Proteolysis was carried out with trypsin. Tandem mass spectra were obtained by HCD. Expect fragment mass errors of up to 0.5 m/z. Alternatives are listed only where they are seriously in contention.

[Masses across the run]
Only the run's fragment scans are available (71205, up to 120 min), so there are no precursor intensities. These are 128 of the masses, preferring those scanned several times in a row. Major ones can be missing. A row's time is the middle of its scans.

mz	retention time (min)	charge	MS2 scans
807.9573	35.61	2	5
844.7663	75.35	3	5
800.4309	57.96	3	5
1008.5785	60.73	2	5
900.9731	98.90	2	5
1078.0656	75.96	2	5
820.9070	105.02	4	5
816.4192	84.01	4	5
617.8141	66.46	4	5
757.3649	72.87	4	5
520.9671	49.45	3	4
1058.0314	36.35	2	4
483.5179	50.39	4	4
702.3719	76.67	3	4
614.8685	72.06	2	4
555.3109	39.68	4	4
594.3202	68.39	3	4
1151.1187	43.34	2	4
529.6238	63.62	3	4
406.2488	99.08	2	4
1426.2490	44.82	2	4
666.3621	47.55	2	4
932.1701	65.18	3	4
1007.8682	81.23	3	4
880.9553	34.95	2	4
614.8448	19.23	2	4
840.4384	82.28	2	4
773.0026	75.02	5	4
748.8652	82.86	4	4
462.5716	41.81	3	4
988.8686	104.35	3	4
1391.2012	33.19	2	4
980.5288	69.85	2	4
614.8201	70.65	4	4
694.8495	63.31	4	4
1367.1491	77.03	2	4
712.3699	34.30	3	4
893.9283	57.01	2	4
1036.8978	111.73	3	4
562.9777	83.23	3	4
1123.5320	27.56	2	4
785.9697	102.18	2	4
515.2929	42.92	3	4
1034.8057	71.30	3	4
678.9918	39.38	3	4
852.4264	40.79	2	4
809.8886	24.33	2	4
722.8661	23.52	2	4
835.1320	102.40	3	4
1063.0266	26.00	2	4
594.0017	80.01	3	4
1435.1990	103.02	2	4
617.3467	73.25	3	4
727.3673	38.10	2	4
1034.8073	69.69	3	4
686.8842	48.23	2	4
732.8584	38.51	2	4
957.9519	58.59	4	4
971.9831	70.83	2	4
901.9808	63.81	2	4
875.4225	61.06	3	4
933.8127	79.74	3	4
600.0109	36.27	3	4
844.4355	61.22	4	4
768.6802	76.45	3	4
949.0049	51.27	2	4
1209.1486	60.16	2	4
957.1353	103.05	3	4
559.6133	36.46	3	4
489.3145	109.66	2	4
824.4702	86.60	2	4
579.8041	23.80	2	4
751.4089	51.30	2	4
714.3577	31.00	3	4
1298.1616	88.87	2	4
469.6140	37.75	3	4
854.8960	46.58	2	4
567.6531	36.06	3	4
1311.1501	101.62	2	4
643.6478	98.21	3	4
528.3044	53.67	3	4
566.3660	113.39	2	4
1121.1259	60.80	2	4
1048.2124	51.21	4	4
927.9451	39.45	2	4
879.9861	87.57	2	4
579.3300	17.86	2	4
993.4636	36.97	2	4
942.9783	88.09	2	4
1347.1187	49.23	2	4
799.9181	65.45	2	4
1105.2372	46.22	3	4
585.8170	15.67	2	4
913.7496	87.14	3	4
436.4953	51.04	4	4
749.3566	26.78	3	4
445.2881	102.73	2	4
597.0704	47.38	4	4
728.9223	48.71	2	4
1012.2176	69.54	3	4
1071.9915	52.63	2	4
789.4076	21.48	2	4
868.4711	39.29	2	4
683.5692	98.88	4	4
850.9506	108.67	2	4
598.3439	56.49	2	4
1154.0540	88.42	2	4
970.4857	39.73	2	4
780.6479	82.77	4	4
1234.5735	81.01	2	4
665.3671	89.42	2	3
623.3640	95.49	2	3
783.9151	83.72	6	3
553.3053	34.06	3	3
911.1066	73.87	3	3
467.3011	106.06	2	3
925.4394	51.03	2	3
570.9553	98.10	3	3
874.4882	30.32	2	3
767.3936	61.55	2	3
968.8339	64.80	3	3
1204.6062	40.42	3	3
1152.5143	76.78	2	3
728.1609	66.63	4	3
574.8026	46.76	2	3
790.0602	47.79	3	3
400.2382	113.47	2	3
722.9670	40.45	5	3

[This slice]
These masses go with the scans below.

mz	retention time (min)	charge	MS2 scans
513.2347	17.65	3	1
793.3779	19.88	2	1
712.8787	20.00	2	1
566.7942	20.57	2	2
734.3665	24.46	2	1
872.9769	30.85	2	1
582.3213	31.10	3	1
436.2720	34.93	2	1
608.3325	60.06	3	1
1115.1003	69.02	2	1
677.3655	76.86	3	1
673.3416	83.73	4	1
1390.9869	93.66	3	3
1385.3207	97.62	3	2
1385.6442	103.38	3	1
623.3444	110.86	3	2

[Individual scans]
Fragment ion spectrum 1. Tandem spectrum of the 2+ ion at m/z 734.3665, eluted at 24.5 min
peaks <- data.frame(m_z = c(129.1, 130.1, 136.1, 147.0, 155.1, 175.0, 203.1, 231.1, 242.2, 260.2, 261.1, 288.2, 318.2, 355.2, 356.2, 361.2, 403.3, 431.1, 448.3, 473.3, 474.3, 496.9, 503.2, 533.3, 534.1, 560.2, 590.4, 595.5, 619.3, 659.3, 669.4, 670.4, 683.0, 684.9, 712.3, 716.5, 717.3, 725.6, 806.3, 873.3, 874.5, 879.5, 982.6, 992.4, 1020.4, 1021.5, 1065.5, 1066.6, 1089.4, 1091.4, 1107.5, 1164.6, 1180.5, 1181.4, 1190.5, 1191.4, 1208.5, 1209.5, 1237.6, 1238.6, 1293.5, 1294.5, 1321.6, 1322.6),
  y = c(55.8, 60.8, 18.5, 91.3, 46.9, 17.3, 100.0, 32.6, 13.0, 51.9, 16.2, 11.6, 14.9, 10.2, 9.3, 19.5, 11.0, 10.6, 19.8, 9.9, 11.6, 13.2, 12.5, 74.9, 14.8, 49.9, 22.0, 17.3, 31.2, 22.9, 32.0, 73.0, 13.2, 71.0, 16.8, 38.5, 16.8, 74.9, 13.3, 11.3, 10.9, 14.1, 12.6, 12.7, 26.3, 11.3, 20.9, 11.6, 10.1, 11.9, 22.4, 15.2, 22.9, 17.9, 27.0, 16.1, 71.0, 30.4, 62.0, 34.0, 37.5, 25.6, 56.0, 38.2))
Interpretation: VMGDGERQFSTLK 0.99
Fragment matches: 129.1 y1-H2O, 147.0 y1, 203.1 a2, 231.1 b2, 242.2 y2-H2O, 260.2 y2, 288.2 b3, 361.2 y3, 431.1 y4-NH3 or y7-H2O 2+, 448.3 y4, 533.3 y9 2+, 619.3 y11 2+, 684.9 y12 2+, 725.6 p-H2O 2+, 873.3 b8, 879.5 y7, 992.4 a9, 1020.4 b9, 1021.5 b9 isotope, 1065.5 y9, 1066.6 y9 isotope, 1089.4 b10-H2O, 1107.5 b10, 1180.5 y10, 1181.4 y10 isotope, 1190.5 b11-H2O, 1208.5 b11, 1209.5 b11 isotope, 1237.6 y11, 1238.6 y11 isotope, 1321.6 b12, 1322.6 b12 isotope

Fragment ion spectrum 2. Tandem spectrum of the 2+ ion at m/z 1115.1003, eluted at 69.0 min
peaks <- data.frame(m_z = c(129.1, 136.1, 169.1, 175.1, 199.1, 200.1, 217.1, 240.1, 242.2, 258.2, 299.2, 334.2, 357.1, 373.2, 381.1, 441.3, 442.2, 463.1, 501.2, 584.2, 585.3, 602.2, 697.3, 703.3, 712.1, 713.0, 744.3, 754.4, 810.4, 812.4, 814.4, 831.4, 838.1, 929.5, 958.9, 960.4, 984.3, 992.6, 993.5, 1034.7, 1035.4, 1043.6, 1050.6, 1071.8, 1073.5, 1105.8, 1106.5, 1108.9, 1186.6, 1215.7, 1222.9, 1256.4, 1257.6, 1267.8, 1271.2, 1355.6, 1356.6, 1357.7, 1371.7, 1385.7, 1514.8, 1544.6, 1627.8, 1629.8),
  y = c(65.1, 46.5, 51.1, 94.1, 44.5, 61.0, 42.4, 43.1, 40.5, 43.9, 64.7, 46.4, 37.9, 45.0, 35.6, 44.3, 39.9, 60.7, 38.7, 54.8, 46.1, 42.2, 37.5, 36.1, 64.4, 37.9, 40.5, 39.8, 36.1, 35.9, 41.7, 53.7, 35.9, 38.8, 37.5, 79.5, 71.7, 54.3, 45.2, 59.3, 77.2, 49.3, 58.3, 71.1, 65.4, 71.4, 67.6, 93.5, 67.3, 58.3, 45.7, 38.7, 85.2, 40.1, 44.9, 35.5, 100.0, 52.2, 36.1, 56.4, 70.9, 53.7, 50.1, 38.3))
Interpretation: MLQQTIEQALLEQGRITEK 0.99
Fragment matches: 217.1 a2, 373.2 b3, 501.2 b4, 584.2 b5-H2O, 602.2 b5, 697.3 b6-H2O, 703.3 y6, 814.4 y14 2+ or y7-NH3, 831.4 y7, 960.4 y8, 1043.6 b9, 1073.5 y9, 1105.8 p-H2O 2+, 1186.6 y10, 1257.6 y11, 1385.7 y12, 1514.8 y13, 1627.8 y14

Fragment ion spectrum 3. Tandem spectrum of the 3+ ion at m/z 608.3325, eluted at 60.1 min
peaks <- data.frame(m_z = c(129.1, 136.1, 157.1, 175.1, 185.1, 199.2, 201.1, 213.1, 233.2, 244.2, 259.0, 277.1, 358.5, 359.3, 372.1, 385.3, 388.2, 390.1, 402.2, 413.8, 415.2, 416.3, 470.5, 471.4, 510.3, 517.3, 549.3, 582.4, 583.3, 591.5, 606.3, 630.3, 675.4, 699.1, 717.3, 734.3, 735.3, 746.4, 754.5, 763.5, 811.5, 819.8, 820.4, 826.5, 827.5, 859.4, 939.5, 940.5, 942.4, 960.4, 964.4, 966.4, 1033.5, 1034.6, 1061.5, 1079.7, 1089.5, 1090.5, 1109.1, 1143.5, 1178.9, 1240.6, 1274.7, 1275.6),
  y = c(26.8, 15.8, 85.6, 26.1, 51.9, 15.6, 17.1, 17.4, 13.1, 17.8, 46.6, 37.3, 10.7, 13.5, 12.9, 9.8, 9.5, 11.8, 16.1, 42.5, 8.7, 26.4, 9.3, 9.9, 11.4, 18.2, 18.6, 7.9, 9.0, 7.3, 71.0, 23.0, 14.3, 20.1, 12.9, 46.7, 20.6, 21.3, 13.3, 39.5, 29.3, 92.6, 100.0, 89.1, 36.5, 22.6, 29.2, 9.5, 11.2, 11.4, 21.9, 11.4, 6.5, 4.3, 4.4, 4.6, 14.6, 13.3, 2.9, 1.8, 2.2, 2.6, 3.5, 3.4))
Interpretation: ALLERYLTEQGFQVR 0.99
Fragment matches: 136.1 immonium Y, 157.1 a2 or y1-H2O, 175.1 y1, 185.1 b2, 385.3 y3-NH3, 402.2 y3, 549.3 y4, 583.3 b5, 606.3 y5, 699.1 y11 2+, 717.3 y6-NH3, 734.3 y6, 735.3 y6 isotope, 746.4 b6, 754.5 y12-H2O 2+, 763.5 y12 2+, 820.4 y13 2+, 859.4 b7, 960.4 b8, 964.4 y8, 1089.5 b9, 1240.6 y10, 1274.7 b11, 1275.6 b11 isotope

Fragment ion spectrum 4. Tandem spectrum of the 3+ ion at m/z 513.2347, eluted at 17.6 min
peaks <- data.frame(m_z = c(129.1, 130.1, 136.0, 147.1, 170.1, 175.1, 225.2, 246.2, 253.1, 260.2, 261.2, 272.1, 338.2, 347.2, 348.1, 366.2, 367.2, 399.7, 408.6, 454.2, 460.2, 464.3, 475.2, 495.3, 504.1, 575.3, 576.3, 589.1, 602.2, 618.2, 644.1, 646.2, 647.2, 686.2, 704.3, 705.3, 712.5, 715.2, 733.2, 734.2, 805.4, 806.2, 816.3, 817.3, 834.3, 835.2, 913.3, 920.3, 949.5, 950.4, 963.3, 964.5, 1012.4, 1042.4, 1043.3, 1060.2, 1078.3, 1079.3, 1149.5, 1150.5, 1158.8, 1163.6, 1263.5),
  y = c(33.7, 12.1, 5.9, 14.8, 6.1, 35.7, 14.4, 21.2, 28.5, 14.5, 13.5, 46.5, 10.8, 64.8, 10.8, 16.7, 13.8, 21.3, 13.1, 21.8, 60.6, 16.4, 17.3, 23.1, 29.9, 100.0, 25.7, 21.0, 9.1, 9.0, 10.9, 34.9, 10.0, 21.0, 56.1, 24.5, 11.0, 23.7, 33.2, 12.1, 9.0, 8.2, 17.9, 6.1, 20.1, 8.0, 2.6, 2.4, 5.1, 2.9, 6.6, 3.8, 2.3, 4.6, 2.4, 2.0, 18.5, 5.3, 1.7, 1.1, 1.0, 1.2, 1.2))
Interpretation: MERGN(deam)GSTEDLTAR 0.90
Fragment matches: 175.1 y1, 246.2 y2, 347.2 y3, 408.6 b8-H2O 2+, 460.2 y4, 475.2 y9 2+, 575.3 y5, 576.3 y5 isotope, 589.1 b5, 618.2 a6, 646.2 b6, 647.2 b6 isotope, 686.2 y6-H2O, 704.3 y6, 705.3 y6 isotope, 715.2 b7-H2O, 733.2 b7, 734.2 b7 isotope, 805.4 y7, 816.3 b8-H2O, 817.3 b8-H2O isotope, 834.3 b8, 835.2 b8 isotope, 949.5 y9, 950.4 y9 isotope, 963.3 b9, 1078.3 b10, 1079.3 b10 isotope

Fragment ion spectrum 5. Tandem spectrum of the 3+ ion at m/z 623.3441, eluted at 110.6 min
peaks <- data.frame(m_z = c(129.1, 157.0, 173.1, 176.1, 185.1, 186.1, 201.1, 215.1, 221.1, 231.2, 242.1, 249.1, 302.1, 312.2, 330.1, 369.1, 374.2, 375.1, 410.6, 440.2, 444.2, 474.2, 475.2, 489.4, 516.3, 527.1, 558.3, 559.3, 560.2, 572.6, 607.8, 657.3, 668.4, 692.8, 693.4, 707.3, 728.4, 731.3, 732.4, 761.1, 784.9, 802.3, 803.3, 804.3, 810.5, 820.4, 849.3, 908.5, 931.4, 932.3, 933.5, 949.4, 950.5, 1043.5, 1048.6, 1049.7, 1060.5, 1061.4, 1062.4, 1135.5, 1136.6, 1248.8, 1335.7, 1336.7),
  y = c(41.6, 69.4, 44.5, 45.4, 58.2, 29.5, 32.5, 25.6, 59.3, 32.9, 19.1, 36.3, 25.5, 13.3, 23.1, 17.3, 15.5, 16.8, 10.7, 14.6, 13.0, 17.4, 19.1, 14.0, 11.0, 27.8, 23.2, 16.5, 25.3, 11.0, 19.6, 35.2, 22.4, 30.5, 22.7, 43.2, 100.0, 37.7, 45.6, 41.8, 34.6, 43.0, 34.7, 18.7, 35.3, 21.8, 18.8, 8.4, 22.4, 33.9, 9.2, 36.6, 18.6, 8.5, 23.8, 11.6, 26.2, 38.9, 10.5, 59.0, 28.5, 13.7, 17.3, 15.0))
Interpretation: FTVGQSISVELFADVKK 0.99
Fragment matches: 129.1 y1-H2O, 221.1 a2, 249.1 b2, 330.1 b3-H2O, 374.2 y3, 410.6 b8 2+ or y7 2+, 475.2 y8 2+, 489.4 y4, 560.2 y5, 668.4 y12 2+, 707.3 y6, 732.4 y13 2+, 761.1 y14 2+, 810.5 y15 2+, 820.4 y7 or b8, 949.4 y8, 950.5 y8 isotope, 1048.6 y9 or b10, 1135.5 y10, 1136.6 y10 isotope, 1248.8 y11, 1335.7 y12, 1336.7 y12 isotope

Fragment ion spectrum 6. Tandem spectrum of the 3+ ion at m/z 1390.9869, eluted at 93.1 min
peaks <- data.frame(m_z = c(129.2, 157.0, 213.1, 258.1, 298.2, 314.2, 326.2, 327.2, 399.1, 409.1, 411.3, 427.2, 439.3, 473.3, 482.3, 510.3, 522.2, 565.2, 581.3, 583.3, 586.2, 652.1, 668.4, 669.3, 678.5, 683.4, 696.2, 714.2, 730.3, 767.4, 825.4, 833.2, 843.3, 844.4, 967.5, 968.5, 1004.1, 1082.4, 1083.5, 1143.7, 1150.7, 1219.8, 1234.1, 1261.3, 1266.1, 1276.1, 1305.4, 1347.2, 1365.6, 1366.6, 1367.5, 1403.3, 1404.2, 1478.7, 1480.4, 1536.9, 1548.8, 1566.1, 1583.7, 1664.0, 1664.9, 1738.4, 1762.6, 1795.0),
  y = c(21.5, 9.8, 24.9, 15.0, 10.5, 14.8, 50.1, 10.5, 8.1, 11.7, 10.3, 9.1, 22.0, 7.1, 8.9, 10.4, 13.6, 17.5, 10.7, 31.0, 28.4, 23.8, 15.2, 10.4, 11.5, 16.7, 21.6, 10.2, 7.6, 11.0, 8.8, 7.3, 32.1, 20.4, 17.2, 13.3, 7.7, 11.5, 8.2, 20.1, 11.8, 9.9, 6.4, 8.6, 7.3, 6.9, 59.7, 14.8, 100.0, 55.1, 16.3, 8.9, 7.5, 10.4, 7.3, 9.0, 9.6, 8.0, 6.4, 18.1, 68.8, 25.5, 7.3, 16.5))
Interpretation: GVTPDIIM(ox)PTGN(deam)EETETGEKFEDNALPWDSIDAATYVK 0.60; alternatively GVTPDIIM(ox)PTGNEETETGEKFEDNALPWDSIDAATYVK with an M+1 precursor 0.05
Fragment matches, taking the likeliest candidate: 129.2 a2 or y1-H2O, 157.0 b2, 258.1 b3, 409.1 y3, 510.3 y4, 565.2 b6-H2O, 581.3 y5, 583.3 b6, 652.1 y6, 668.4 a7, 683.4 y12 2+, 696.2 b7, 767.4 y7, 825.4 b8-H2O, 843.3 b8, 844.4 b8 isotope, 967.5 y9, 968.5 y9 isotope, 1082.4 y10, 1083.5 y10 isotope, 1305.4 y35 3+, 1347.2 b25 2+, 1365.6 y12, 1366.6 y12 isotope, 1478.7 y13, 1566.1 y28 2+, 1664.0 y15, 1664.9 y30 2+, 1738.4 y31 2+, 1795.0 y32 2+

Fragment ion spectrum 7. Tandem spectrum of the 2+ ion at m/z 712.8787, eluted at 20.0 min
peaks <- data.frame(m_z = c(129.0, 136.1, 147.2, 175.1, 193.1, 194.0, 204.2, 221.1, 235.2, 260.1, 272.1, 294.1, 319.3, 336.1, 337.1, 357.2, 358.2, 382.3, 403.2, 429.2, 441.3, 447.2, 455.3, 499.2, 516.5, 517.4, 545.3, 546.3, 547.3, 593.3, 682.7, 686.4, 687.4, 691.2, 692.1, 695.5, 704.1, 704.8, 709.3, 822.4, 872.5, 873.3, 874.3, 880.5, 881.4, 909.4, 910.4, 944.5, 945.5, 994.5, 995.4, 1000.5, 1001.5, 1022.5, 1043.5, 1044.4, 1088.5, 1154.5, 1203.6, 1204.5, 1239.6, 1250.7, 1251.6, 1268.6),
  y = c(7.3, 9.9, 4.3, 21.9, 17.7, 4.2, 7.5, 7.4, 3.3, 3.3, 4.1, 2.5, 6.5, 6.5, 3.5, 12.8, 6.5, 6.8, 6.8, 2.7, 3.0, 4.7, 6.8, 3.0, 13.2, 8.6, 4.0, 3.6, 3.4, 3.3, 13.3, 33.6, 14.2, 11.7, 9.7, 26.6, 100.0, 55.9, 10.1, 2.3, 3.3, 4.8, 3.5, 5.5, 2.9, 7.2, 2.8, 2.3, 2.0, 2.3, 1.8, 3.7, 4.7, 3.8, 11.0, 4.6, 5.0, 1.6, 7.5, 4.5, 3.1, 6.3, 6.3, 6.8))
Interpretation: APGRYNLHLGGNR 0.90
Fragment matches: 136.1 immonium Y, 175.1 y1, 272.1 y2-NH3, 382.3 b4, 403.2 y4, 499.2 y5-NH3, 545.3 b5, 704.1 p-H2O 2+, 704.8 p-NH3 2+, 880.5 y8, 881.4 y8 isotope, 909.4 b8, 910.4 b8 isotope, 1022.5 b9, 1043.5 y9, 1044.4 y9 isotope, 1239.6 y11-NH3, 1250.7 b12

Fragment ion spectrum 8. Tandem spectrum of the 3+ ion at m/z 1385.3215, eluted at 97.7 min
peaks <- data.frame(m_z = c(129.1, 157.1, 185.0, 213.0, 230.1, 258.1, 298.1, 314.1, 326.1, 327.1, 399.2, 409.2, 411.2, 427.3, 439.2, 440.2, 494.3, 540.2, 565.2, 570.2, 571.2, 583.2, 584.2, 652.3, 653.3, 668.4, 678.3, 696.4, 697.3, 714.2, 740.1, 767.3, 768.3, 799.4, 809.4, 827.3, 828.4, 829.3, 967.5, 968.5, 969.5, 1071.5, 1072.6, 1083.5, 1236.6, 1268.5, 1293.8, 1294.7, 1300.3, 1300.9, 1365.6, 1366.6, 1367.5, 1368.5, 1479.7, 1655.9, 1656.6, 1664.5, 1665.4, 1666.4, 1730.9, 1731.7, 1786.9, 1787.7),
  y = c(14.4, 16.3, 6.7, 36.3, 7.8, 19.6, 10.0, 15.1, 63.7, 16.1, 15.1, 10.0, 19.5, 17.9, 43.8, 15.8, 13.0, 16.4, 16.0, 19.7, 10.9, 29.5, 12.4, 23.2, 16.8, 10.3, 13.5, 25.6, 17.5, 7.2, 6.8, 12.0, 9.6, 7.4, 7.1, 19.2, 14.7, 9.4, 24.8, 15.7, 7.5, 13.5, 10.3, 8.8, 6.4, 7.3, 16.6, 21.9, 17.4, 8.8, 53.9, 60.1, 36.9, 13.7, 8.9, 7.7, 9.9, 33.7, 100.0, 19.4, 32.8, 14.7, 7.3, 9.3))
Interpretation: GVTPDIIMPTGNEETETGEKFEDNALPWDSIDAATYVK 0.90
Fragment matches: 129.1 a2 or y1-H2O, 157.1 b2, 230.1 a3, 258.1 b3, 409.2 y3, 565.2 b6-H2O, 583.2 b6, 584.2 b6 isotope, 652.3 y6, 668.4 a7, 678.3 b7-H2O, 696.4 b7, 740.1 y13 2+, 767.3 y7, 799.4 a8, 809.4 b8-H2O, 827.3 b8, 967.5 y9, 968.5 y9 isotope, 1083.5 y19-NH3 2+ or y19-H2O 2+, 1268.5 y11, 1300.3 y23 2+, 1365.6 y12, 1366.6 y37 3+, 1479.7 y26 2+, 1664.5 y30 2+, 1787.7 b33 2+

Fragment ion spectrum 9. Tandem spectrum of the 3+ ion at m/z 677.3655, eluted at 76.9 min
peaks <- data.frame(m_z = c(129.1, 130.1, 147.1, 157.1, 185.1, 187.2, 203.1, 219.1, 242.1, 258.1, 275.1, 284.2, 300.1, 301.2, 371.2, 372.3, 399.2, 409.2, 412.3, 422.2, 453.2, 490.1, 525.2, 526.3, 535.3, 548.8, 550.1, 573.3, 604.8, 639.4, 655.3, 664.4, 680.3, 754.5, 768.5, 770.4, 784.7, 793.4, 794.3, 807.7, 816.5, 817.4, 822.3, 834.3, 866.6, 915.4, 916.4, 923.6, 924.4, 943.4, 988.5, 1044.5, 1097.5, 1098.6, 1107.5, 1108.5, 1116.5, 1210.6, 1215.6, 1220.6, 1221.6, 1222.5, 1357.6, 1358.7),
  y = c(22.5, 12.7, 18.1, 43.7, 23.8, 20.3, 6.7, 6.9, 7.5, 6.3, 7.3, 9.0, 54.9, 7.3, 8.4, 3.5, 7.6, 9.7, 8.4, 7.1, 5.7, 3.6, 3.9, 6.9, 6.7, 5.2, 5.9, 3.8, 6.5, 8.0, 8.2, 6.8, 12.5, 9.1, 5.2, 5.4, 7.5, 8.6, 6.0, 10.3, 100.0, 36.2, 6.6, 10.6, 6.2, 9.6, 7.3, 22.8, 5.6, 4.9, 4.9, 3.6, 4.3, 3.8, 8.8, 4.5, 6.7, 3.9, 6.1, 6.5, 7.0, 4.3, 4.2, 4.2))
Interpretation: AIDVPGEKLNSLEELFQK 0.99
Fragment matches: 129.1 y1-H2O, 147.1 y1, 157.1 a2, 185.1 b2, 258.1 y2-NH3, 275.1 y2, 300.1 b3, 371.2 a4, 399.2 b4, 422.2 y3, 793.4 y6, 816.5 y14 2+, 923.6 y16 2+ or b9, 1107.5 y9, 1108.5 y9 isotope, 1220.6 y10

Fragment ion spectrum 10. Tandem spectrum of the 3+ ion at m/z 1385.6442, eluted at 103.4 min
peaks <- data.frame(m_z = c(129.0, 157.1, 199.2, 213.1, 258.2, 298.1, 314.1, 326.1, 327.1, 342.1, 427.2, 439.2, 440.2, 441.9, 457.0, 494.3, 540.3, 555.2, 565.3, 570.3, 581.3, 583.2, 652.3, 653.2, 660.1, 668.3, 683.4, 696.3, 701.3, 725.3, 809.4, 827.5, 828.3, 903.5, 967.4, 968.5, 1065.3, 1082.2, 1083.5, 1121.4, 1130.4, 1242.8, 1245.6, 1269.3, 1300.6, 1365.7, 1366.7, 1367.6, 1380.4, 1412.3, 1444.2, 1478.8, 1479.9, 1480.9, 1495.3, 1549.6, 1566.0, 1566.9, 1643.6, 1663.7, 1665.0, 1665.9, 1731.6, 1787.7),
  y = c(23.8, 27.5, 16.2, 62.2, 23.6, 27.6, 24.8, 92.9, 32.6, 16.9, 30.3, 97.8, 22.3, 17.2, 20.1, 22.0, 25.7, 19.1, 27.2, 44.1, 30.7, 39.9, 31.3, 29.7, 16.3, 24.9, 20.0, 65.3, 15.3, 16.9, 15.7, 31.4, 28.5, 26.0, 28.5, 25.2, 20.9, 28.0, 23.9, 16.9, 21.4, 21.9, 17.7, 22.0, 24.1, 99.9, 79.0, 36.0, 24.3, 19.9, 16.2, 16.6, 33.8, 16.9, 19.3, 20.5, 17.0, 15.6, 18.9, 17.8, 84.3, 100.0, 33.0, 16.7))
Relative to scan 8, the neutral mass is about 0.97 Da heavier. The peaks in common include that scan's b8, b33 2+, y6, y9, y12, y23 2+, y26 2+ and y30 2+.
Interpretation: GVTPDIIMPTGN(deam)EETETGEKFEDNALPWDSIDAATYVK 0.55; alternatively GVTPDIIMPTGNEETETGEKFEDN(deam)ALPWDSIDAATYVK 0.10
Localization is not certain.
Fragment matches, taking the likeliest candidate: 129.0 a2 or y1-H2O, 157.1 b2, 258.2 b3, 555.2 a6, 565.3 b6-H2O, 581.3 y5, 583.2 b6, 652.3 y6, 668.3 a7, 683.4 y12 2+, 696.3 b7, 809.4 b8-H2O, 827.5 b8, 967.4 y9, 1082.2 y10 or b11, 1300.6 y23 2+, 1365.7 y12, 1366.7 y12 isotope, 1444.2 b27 2+, 1478.8 y13, 1479.9 y26 2+, 1549.6 y14, 1566.0 y28 2+, 1663.7 y15, 1665.0 y30 2+, 1787.7 b33 2+

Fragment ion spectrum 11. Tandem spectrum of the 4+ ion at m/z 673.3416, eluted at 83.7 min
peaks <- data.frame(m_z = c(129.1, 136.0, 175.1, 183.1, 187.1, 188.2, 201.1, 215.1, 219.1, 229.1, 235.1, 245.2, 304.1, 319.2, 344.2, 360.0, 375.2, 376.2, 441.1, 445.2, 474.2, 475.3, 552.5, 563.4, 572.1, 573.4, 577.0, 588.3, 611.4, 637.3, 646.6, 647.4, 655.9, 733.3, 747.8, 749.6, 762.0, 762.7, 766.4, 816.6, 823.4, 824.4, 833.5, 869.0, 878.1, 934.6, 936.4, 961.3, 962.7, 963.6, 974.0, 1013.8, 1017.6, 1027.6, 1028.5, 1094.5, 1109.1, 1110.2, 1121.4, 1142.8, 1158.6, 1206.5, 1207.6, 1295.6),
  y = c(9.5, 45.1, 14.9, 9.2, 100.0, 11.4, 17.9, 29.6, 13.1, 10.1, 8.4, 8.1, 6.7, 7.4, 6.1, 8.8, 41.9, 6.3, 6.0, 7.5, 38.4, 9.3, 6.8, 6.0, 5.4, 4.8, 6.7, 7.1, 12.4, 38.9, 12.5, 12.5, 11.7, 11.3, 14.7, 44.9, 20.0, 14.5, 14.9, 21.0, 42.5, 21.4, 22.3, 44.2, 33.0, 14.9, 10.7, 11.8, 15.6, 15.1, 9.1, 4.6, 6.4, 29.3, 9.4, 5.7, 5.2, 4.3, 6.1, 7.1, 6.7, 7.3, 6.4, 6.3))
Interpretation: TIDDPRFSIIHGPFSALGEYVAER 0.99
Fragment matches: 136.0 immonium Y, 175.1 y1, 187.1 a2, 215.1 b2, 304.1 y2, 319.2 y5 2+, 375.2 y3, 376.2 y3 isotope, 445.2 b4, 474.2 y4, 475.3 y4 isotope, 637.3 y5, 749.6 y20 3+, 766.4 y6, 823.4 y7, 824.4 y7 isotope, 833.5 b15-H2O 2+ or b23-H2O 3+, 869.0 b16-H2O 2+, 878.1 b16 2+, 934.6 b17 2+, 936.4 y8, 1027.6 b19 2+, 1094.5 y10, 1109.1 b20 2+, 1295.6 b11

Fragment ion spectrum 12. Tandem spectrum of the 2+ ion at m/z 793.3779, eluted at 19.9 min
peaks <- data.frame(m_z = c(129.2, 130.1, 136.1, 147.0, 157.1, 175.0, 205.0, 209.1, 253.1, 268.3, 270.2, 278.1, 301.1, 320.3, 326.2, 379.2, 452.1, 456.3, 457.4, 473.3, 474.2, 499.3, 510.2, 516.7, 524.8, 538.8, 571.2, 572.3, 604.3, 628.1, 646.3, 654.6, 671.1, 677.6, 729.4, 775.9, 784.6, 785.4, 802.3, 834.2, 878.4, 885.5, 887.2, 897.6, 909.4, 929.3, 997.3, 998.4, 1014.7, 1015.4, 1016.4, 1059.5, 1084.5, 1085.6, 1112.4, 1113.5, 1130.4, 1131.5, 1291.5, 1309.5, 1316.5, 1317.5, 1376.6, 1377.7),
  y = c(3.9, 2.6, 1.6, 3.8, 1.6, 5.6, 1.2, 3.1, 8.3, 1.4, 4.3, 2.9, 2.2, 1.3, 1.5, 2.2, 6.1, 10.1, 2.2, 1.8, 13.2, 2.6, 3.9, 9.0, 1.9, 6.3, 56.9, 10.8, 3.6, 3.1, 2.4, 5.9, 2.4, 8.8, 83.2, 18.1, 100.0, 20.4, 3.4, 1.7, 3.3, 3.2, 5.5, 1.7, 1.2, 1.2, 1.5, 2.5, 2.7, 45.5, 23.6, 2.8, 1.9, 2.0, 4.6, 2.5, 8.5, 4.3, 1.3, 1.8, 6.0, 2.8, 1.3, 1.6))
Interpretation: IRGEN(deam)GRYEMTMK 0.99
Fragment matches: 129.2 y1-H2O, 147.0 y1, 253.1 b2-NH3, 270.2 b2, 278.1 y2, 379.2 y3, 456.3 b4, 457.4 b4 isotope, 474.2 b8 2+, 499.3 y8-H2O 2+, 510.2 y4, 538.8 b9 2+, 571.2 b5, 572.3 b5 isotope, 604.3 b10 2+, 784.6 p-H2O 2+, 802.3 y6, 998.4 y8-NH3, 1015.4 y8, 1016.4 y8 isotope, 1059.5 b9-NH3, 1112.4 y9-H2O, 1130.4 y9, 1131.5 y9 isotope, 1291.5 b11-NH3, 1316.5 y11, 1317.5 y11 isotope

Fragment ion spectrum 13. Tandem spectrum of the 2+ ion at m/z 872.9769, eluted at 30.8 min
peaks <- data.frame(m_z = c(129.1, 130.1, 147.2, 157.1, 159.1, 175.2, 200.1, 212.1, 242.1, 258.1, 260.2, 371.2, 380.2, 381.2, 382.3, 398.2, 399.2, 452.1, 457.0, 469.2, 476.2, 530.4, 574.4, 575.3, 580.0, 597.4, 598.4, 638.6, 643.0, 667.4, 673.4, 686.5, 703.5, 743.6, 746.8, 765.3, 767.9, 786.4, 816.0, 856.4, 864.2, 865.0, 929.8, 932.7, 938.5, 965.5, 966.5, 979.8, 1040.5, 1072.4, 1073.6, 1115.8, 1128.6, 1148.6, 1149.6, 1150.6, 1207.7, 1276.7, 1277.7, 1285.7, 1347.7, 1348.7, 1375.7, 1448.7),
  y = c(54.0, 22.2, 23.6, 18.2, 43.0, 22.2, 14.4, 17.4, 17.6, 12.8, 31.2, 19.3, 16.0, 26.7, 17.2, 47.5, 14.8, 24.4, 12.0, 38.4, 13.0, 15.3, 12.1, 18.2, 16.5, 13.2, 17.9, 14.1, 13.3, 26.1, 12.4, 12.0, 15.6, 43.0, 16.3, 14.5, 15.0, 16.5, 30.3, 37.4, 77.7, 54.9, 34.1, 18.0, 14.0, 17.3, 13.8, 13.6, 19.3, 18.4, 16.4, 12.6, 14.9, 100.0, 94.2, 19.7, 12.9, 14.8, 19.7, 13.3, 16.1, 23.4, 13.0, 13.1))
Interpretation: NPWAKPLHQVQADLK 0.99
Fragment matches: 129.1 y1-H2O, 147.2 y1, 159.1 immonium W, 212.1 b2, 242.1 y2-H2O, 260.2 y2, 380.2 b3-H2O, 381.2 b3-NH3, 398.2 b3, 399.2 b3 isotope, 452.1 b4-NH3, 469.2 b4, 574.4 y5, 597.4 b5, 673.4 y6, 743.6 b13 2+, 816.0 y14 2+, 864.2 p-H2O 2+, 938.5 y8, 1072.4 b9, 1148.6 y10, 1276.7 y11, 1347.7 y12

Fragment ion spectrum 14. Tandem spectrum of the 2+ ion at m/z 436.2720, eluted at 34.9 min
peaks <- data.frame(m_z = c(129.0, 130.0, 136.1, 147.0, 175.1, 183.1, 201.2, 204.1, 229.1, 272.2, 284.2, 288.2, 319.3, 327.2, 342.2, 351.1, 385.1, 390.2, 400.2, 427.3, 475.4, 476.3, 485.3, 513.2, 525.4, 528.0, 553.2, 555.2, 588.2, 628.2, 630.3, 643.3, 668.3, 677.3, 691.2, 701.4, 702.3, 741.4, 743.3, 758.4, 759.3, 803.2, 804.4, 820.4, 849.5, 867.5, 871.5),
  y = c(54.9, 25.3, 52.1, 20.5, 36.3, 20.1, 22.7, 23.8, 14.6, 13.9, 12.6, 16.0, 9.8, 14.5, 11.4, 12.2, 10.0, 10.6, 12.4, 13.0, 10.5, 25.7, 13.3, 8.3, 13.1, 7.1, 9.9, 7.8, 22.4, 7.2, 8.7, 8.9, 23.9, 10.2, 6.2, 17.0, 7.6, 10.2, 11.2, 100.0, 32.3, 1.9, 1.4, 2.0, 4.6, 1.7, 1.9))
Interpretation: LGLLRDGK 0.99
Fragment matches: 129.0 y1-H2O, 147.0 y1, 204.1 y2, 284.2 b3, 351.1 y6 2+, 427.3 p-H2O 2+, 553.2 b5, 588.2 y5, 668.3 b6, 701.4 y6, 702.3 y6 isotope, 741.4 y7-NH3, 758.4 y7, 759.3 y7 isotope

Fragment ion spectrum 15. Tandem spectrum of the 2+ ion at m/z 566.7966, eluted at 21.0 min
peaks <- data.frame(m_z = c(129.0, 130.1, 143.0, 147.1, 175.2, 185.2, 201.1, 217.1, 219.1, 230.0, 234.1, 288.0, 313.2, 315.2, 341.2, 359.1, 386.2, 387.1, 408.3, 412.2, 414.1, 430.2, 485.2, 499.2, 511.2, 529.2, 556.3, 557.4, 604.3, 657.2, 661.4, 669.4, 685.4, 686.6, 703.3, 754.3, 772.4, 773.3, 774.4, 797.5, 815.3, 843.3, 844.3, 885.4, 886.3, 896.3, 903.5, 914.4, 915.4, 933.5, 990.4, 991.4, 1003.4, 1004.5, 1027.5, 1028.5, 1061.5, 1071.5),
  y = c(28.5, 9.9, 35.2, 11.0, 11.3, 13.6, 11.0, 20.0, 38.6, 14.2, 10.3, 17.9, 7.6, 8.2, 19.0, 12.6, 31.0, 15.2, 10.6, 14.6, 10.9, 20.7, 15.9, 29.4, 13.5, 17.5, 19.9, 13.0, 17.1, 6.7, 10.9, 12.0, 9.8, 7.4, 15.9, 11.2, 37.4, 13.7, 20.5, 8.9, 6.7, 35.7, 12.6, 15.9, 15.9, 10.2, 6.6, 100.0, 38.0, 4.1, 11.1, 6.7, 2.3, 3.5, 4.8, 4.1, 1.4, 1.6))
Interpretation: AASEAVKDAALS 0.99
Fragment matches: 143.0 b2, 201.1 y2-H2O, 219.1 y2, 230.0 b3, 341.2 b4-H2O, 359.1 b4, 412.2 b5-H2O, 430.2 b5, 511.2 b6-H2O, 529.2 b6, 604.3 y6, 657.2 b7, 703.3 y7, 754.3 b8-H2O, 772.4 b8, 773.3 b8 isotope, 774.4 y8, 815.3 a9, 843.3 b9, 844.3 b9 isotope, 885.4 y9-H2O, 896.3 b10-H2O, 903.5 y9, 914.4 b10, 915.4 b10 isotope, 990.4 y10, 991.4 y10 isotope, 1027.5 b11, 1061.5 y11

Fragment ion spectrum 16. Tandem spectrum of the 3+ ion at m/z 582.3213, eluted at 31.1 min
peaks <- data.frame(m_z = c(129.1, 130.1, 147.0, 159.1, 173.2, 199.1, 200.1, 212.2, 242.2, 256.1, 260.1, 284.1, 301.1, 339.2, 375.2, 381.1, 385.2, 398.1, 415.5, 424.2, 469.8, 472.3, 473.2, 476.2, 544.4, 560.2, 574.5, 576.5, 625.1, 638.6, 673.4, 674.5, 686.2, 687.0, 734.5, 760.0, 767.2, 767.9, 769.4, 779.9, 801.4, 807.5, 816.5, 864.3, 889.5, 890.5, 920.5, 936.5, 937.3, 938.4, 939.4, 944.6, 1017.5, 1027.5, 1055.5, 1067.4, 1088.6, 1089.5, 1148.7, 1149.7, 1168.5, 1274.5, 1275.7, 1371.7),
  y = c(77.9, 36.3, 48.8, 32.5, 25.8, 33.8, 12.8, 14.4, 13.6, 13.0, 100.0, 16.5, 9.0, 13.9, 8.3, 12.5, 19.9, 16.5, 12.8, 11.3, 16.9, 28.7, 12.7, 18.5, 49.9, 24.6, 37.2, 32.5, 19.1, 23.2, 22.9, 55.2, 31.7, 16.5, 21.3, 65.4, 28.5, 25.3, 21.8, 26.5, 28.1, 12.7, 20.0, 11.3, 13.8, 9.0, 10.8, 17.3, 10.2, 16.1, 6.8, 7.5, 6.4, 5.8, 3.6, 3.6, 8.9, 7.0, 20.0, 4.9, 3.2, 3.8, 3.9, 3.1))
Same neutral mass as scan 13, at another charge and at about the same time. Recurring here: that scan's b2, b3, y1, y2, y6, y8 and y10.
Interpretation: NPWAKPLHQVQADLK 0.99
Fragment matches: 129.1 y1-H2O, 147.0 y1, 159.1 immonium W, 212.2 b2, 242.2 y2-H2O, 260.1 y2, 375.2 y3, 381.1 b3-NH3, 398.1 b3, 469.8 y8 2+, 544.4 y14 3+, 574.5 y5 or y10 2+, 576.5 p-H2O 3+, 673.4 y6, 674.5 y12 2+, 686.2 b12 2+, 734.5 b13-H2O 2+, 767.9 y13 2+, 801.4 y7, 938.4 y8, 939.4 y8 isotope, 944.6 b8, 1055.5 b9-NH3, 1148.7 y10, 1149.7 y10 isotope

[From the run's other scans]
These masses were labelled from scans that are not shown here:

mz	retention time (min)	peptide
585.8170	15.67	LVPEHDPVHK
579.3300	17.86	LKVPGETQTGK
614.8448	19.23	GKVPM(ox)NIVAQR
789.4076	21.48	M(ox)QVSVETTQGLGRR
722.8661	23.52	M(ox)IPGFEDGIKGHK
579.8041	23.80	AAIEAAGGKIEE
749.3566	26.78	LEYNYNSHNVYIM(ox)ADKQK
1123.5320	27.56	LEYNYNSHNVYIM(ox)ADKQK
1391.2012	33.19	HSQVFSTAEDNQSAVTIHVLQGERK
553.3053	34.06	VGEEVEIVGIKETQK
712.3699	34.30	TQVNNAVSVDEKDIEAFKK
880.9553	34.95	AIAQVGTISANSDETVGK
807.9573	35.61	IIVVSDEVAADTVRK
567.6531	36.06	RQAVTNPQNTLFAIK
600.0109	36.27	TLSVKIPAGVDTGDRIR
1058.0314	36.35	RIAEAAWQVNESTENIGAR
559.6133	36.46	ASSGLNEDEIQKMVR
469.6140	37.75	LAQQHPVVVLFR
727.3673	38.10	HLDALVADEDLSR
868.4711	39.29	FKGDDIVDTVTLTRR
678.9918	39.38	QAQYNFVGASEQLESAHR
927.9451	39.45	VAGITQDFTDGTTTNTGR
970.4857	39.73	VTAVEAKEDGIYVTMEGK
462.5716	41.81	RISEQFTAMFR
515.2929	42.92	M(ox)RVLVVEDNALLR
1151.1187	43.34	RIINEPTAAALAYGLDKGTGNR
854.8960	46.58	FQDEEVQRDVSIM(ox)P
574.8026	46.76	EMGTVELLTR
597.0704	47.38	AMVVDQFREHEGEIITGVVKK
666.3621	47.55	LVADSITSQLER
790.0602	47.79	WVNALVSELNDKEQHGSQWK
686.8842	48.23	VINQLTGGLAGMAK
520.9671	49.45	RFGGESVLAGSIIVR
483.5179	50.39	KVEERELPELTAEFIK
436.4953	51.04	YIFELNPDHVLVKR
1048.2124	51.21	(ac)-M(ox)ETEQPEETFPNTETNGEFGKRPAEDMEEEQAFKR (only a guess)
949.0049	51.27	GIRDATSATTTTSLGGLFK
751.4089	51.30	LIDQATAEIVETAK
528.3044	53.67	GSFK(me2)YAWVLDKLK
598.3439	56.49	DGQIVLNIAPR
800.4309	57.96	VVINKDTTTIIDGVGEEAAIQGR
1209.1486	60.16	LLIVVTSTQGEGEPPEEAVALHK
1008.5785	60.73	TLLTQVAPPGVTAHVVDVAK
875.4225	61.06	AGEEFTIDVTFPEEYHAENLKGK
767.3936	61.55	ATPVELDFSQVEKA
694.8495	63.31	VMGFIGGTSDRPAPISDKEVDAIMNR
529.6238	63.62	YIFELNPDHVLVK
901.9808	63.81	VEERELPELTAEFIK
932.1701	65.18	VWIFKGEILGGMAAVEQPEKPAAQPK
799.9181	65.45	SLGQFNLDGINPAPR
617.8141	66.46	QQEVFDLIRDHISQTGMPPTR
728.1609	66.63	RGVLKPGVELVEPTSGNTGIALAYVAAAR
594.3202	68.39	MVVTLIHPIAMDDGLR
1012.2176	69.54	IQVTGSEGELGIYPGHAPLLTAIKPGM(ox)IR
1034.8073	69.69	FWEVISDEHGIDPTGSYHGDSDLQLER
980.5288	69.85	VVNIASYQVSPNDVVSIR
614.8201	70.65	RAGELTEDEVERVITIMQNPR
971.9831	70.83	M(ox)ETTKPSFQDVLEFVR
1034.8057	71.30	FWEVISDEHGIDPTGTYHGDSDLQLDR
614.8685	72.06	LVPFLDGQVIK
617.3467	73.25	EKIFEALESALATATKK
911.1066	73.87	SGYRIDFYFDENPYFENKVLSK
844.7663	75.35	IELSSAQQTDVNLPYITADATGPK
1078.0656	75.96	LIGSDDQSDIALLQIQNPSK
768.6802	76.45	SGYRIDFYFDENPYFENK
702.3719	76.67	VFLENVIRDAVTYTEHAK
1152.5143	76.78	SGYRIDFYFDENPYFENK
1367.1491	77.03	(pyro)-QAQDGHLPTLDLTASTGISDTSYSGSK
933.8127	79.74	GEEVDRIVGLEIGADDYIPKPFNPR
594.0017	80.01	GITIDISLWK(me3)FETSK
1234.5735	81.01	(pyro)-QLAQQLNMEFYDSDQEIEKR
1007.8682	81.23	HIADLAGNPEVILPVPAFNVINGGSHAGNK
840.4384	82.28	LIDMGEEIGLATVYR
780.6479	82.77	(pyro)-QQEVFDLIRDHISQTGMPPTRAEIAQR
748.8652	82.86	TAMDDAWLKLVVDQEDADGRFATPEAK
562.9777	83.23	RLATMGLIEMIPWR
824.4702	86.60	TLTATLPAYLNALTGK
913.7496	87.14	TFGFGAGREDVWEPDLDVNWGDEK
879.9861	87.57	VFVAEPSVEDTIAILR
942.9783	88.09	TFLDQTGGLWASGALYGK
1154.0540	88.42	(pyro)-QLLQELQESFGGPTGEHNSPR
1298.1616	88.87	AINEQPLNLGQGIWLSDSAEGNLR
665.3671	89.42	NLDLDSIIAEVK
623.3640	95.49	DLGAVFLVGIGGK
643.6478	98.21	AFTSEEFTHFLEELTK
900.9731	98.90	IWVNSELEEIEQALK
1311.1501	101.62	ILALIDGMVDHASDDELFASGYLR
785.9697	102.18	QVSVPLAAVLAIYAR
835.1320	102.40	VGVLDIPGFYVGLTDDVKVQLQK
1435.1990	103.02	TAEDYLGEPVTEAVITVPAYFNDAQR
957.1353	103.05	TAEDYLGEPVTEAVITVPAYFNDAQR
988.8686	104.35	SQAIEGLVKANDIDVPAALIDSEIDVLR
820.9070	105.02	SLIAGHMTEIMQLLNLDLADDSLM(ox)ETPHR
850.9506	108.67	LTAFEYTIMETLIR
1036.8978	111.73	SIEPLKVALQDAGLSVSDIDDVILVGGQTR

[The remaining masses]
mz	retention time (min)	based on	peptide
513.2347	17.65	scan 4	MERGN(deam)GSTEDLTAR
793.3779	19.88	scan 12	IRGEN(deam)GRYEMTMK
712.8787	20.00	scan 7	APGRYNLHLGGNR
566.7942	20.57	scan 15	AASEAVKDAALS
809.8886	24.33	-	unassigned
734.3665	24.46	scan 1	VMGDGERQFSTLK
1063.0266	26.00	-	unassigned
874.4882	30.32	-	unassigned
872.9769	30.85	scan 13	NPWAKPLHQVQADLK
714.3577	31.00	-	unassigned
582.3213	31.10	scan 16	NPWAKPLHQVQADLK
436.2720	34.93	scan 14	LGLLRDGK
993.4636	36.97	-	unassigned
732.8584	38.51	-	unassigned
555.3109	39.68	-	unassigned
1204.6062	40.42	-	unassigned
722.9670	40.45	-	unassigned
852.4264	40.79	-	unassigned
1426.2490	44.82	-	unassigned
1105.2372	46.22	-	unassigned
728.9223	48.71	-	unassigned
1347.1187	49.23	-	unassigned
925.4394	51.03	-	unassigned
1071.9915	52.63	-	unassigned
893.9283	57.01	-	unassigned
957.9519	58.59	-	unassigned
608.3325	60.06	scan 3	ALLERYLTEQGFQVR
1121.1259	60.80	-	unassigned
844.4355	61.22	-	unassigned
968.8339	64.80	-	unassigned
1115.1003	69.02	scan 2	MLQQTIEQALLEQGRITEK
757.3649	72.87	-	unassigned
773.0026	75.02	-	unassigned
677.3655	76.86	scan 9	AIDVPGEKLNSLEELFQK
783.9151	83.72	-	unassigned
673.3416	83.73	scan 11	TIDDPRFSIIHGPFSALGEYVAER
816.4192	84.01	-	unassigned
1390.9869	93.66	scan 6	GVTPDIIM(ox)PTGN(deam)EETETGEKFEDNALPWDSIDAATYVK (uncertain)
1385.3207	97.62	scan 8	GVTPDIIMPTGNEETETGEKFEDNALPWDSIDAATYVK
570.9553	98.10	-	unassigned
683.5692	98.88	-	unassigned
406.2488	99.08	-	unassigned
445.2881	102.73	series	probably a PEG-type polymer or detergent, in a series with steps of C2H4O
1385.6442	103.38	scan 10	GVTPDIIMPTGN(deam)EETETGEKFEDNALPWDSIDAATYVK (uncertain)
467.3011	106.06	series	probably a PEG-type polymer or detergent, in a series with steps of C2H4O
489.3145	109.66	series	probably a PEG-type polymer or detergent, in a series with steps of C2H4O
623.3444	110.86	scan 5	FTVGQSISVELFADVKK
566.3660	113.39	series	probably a PEG-type polymer or detergent, in a series with steps of C2H4O
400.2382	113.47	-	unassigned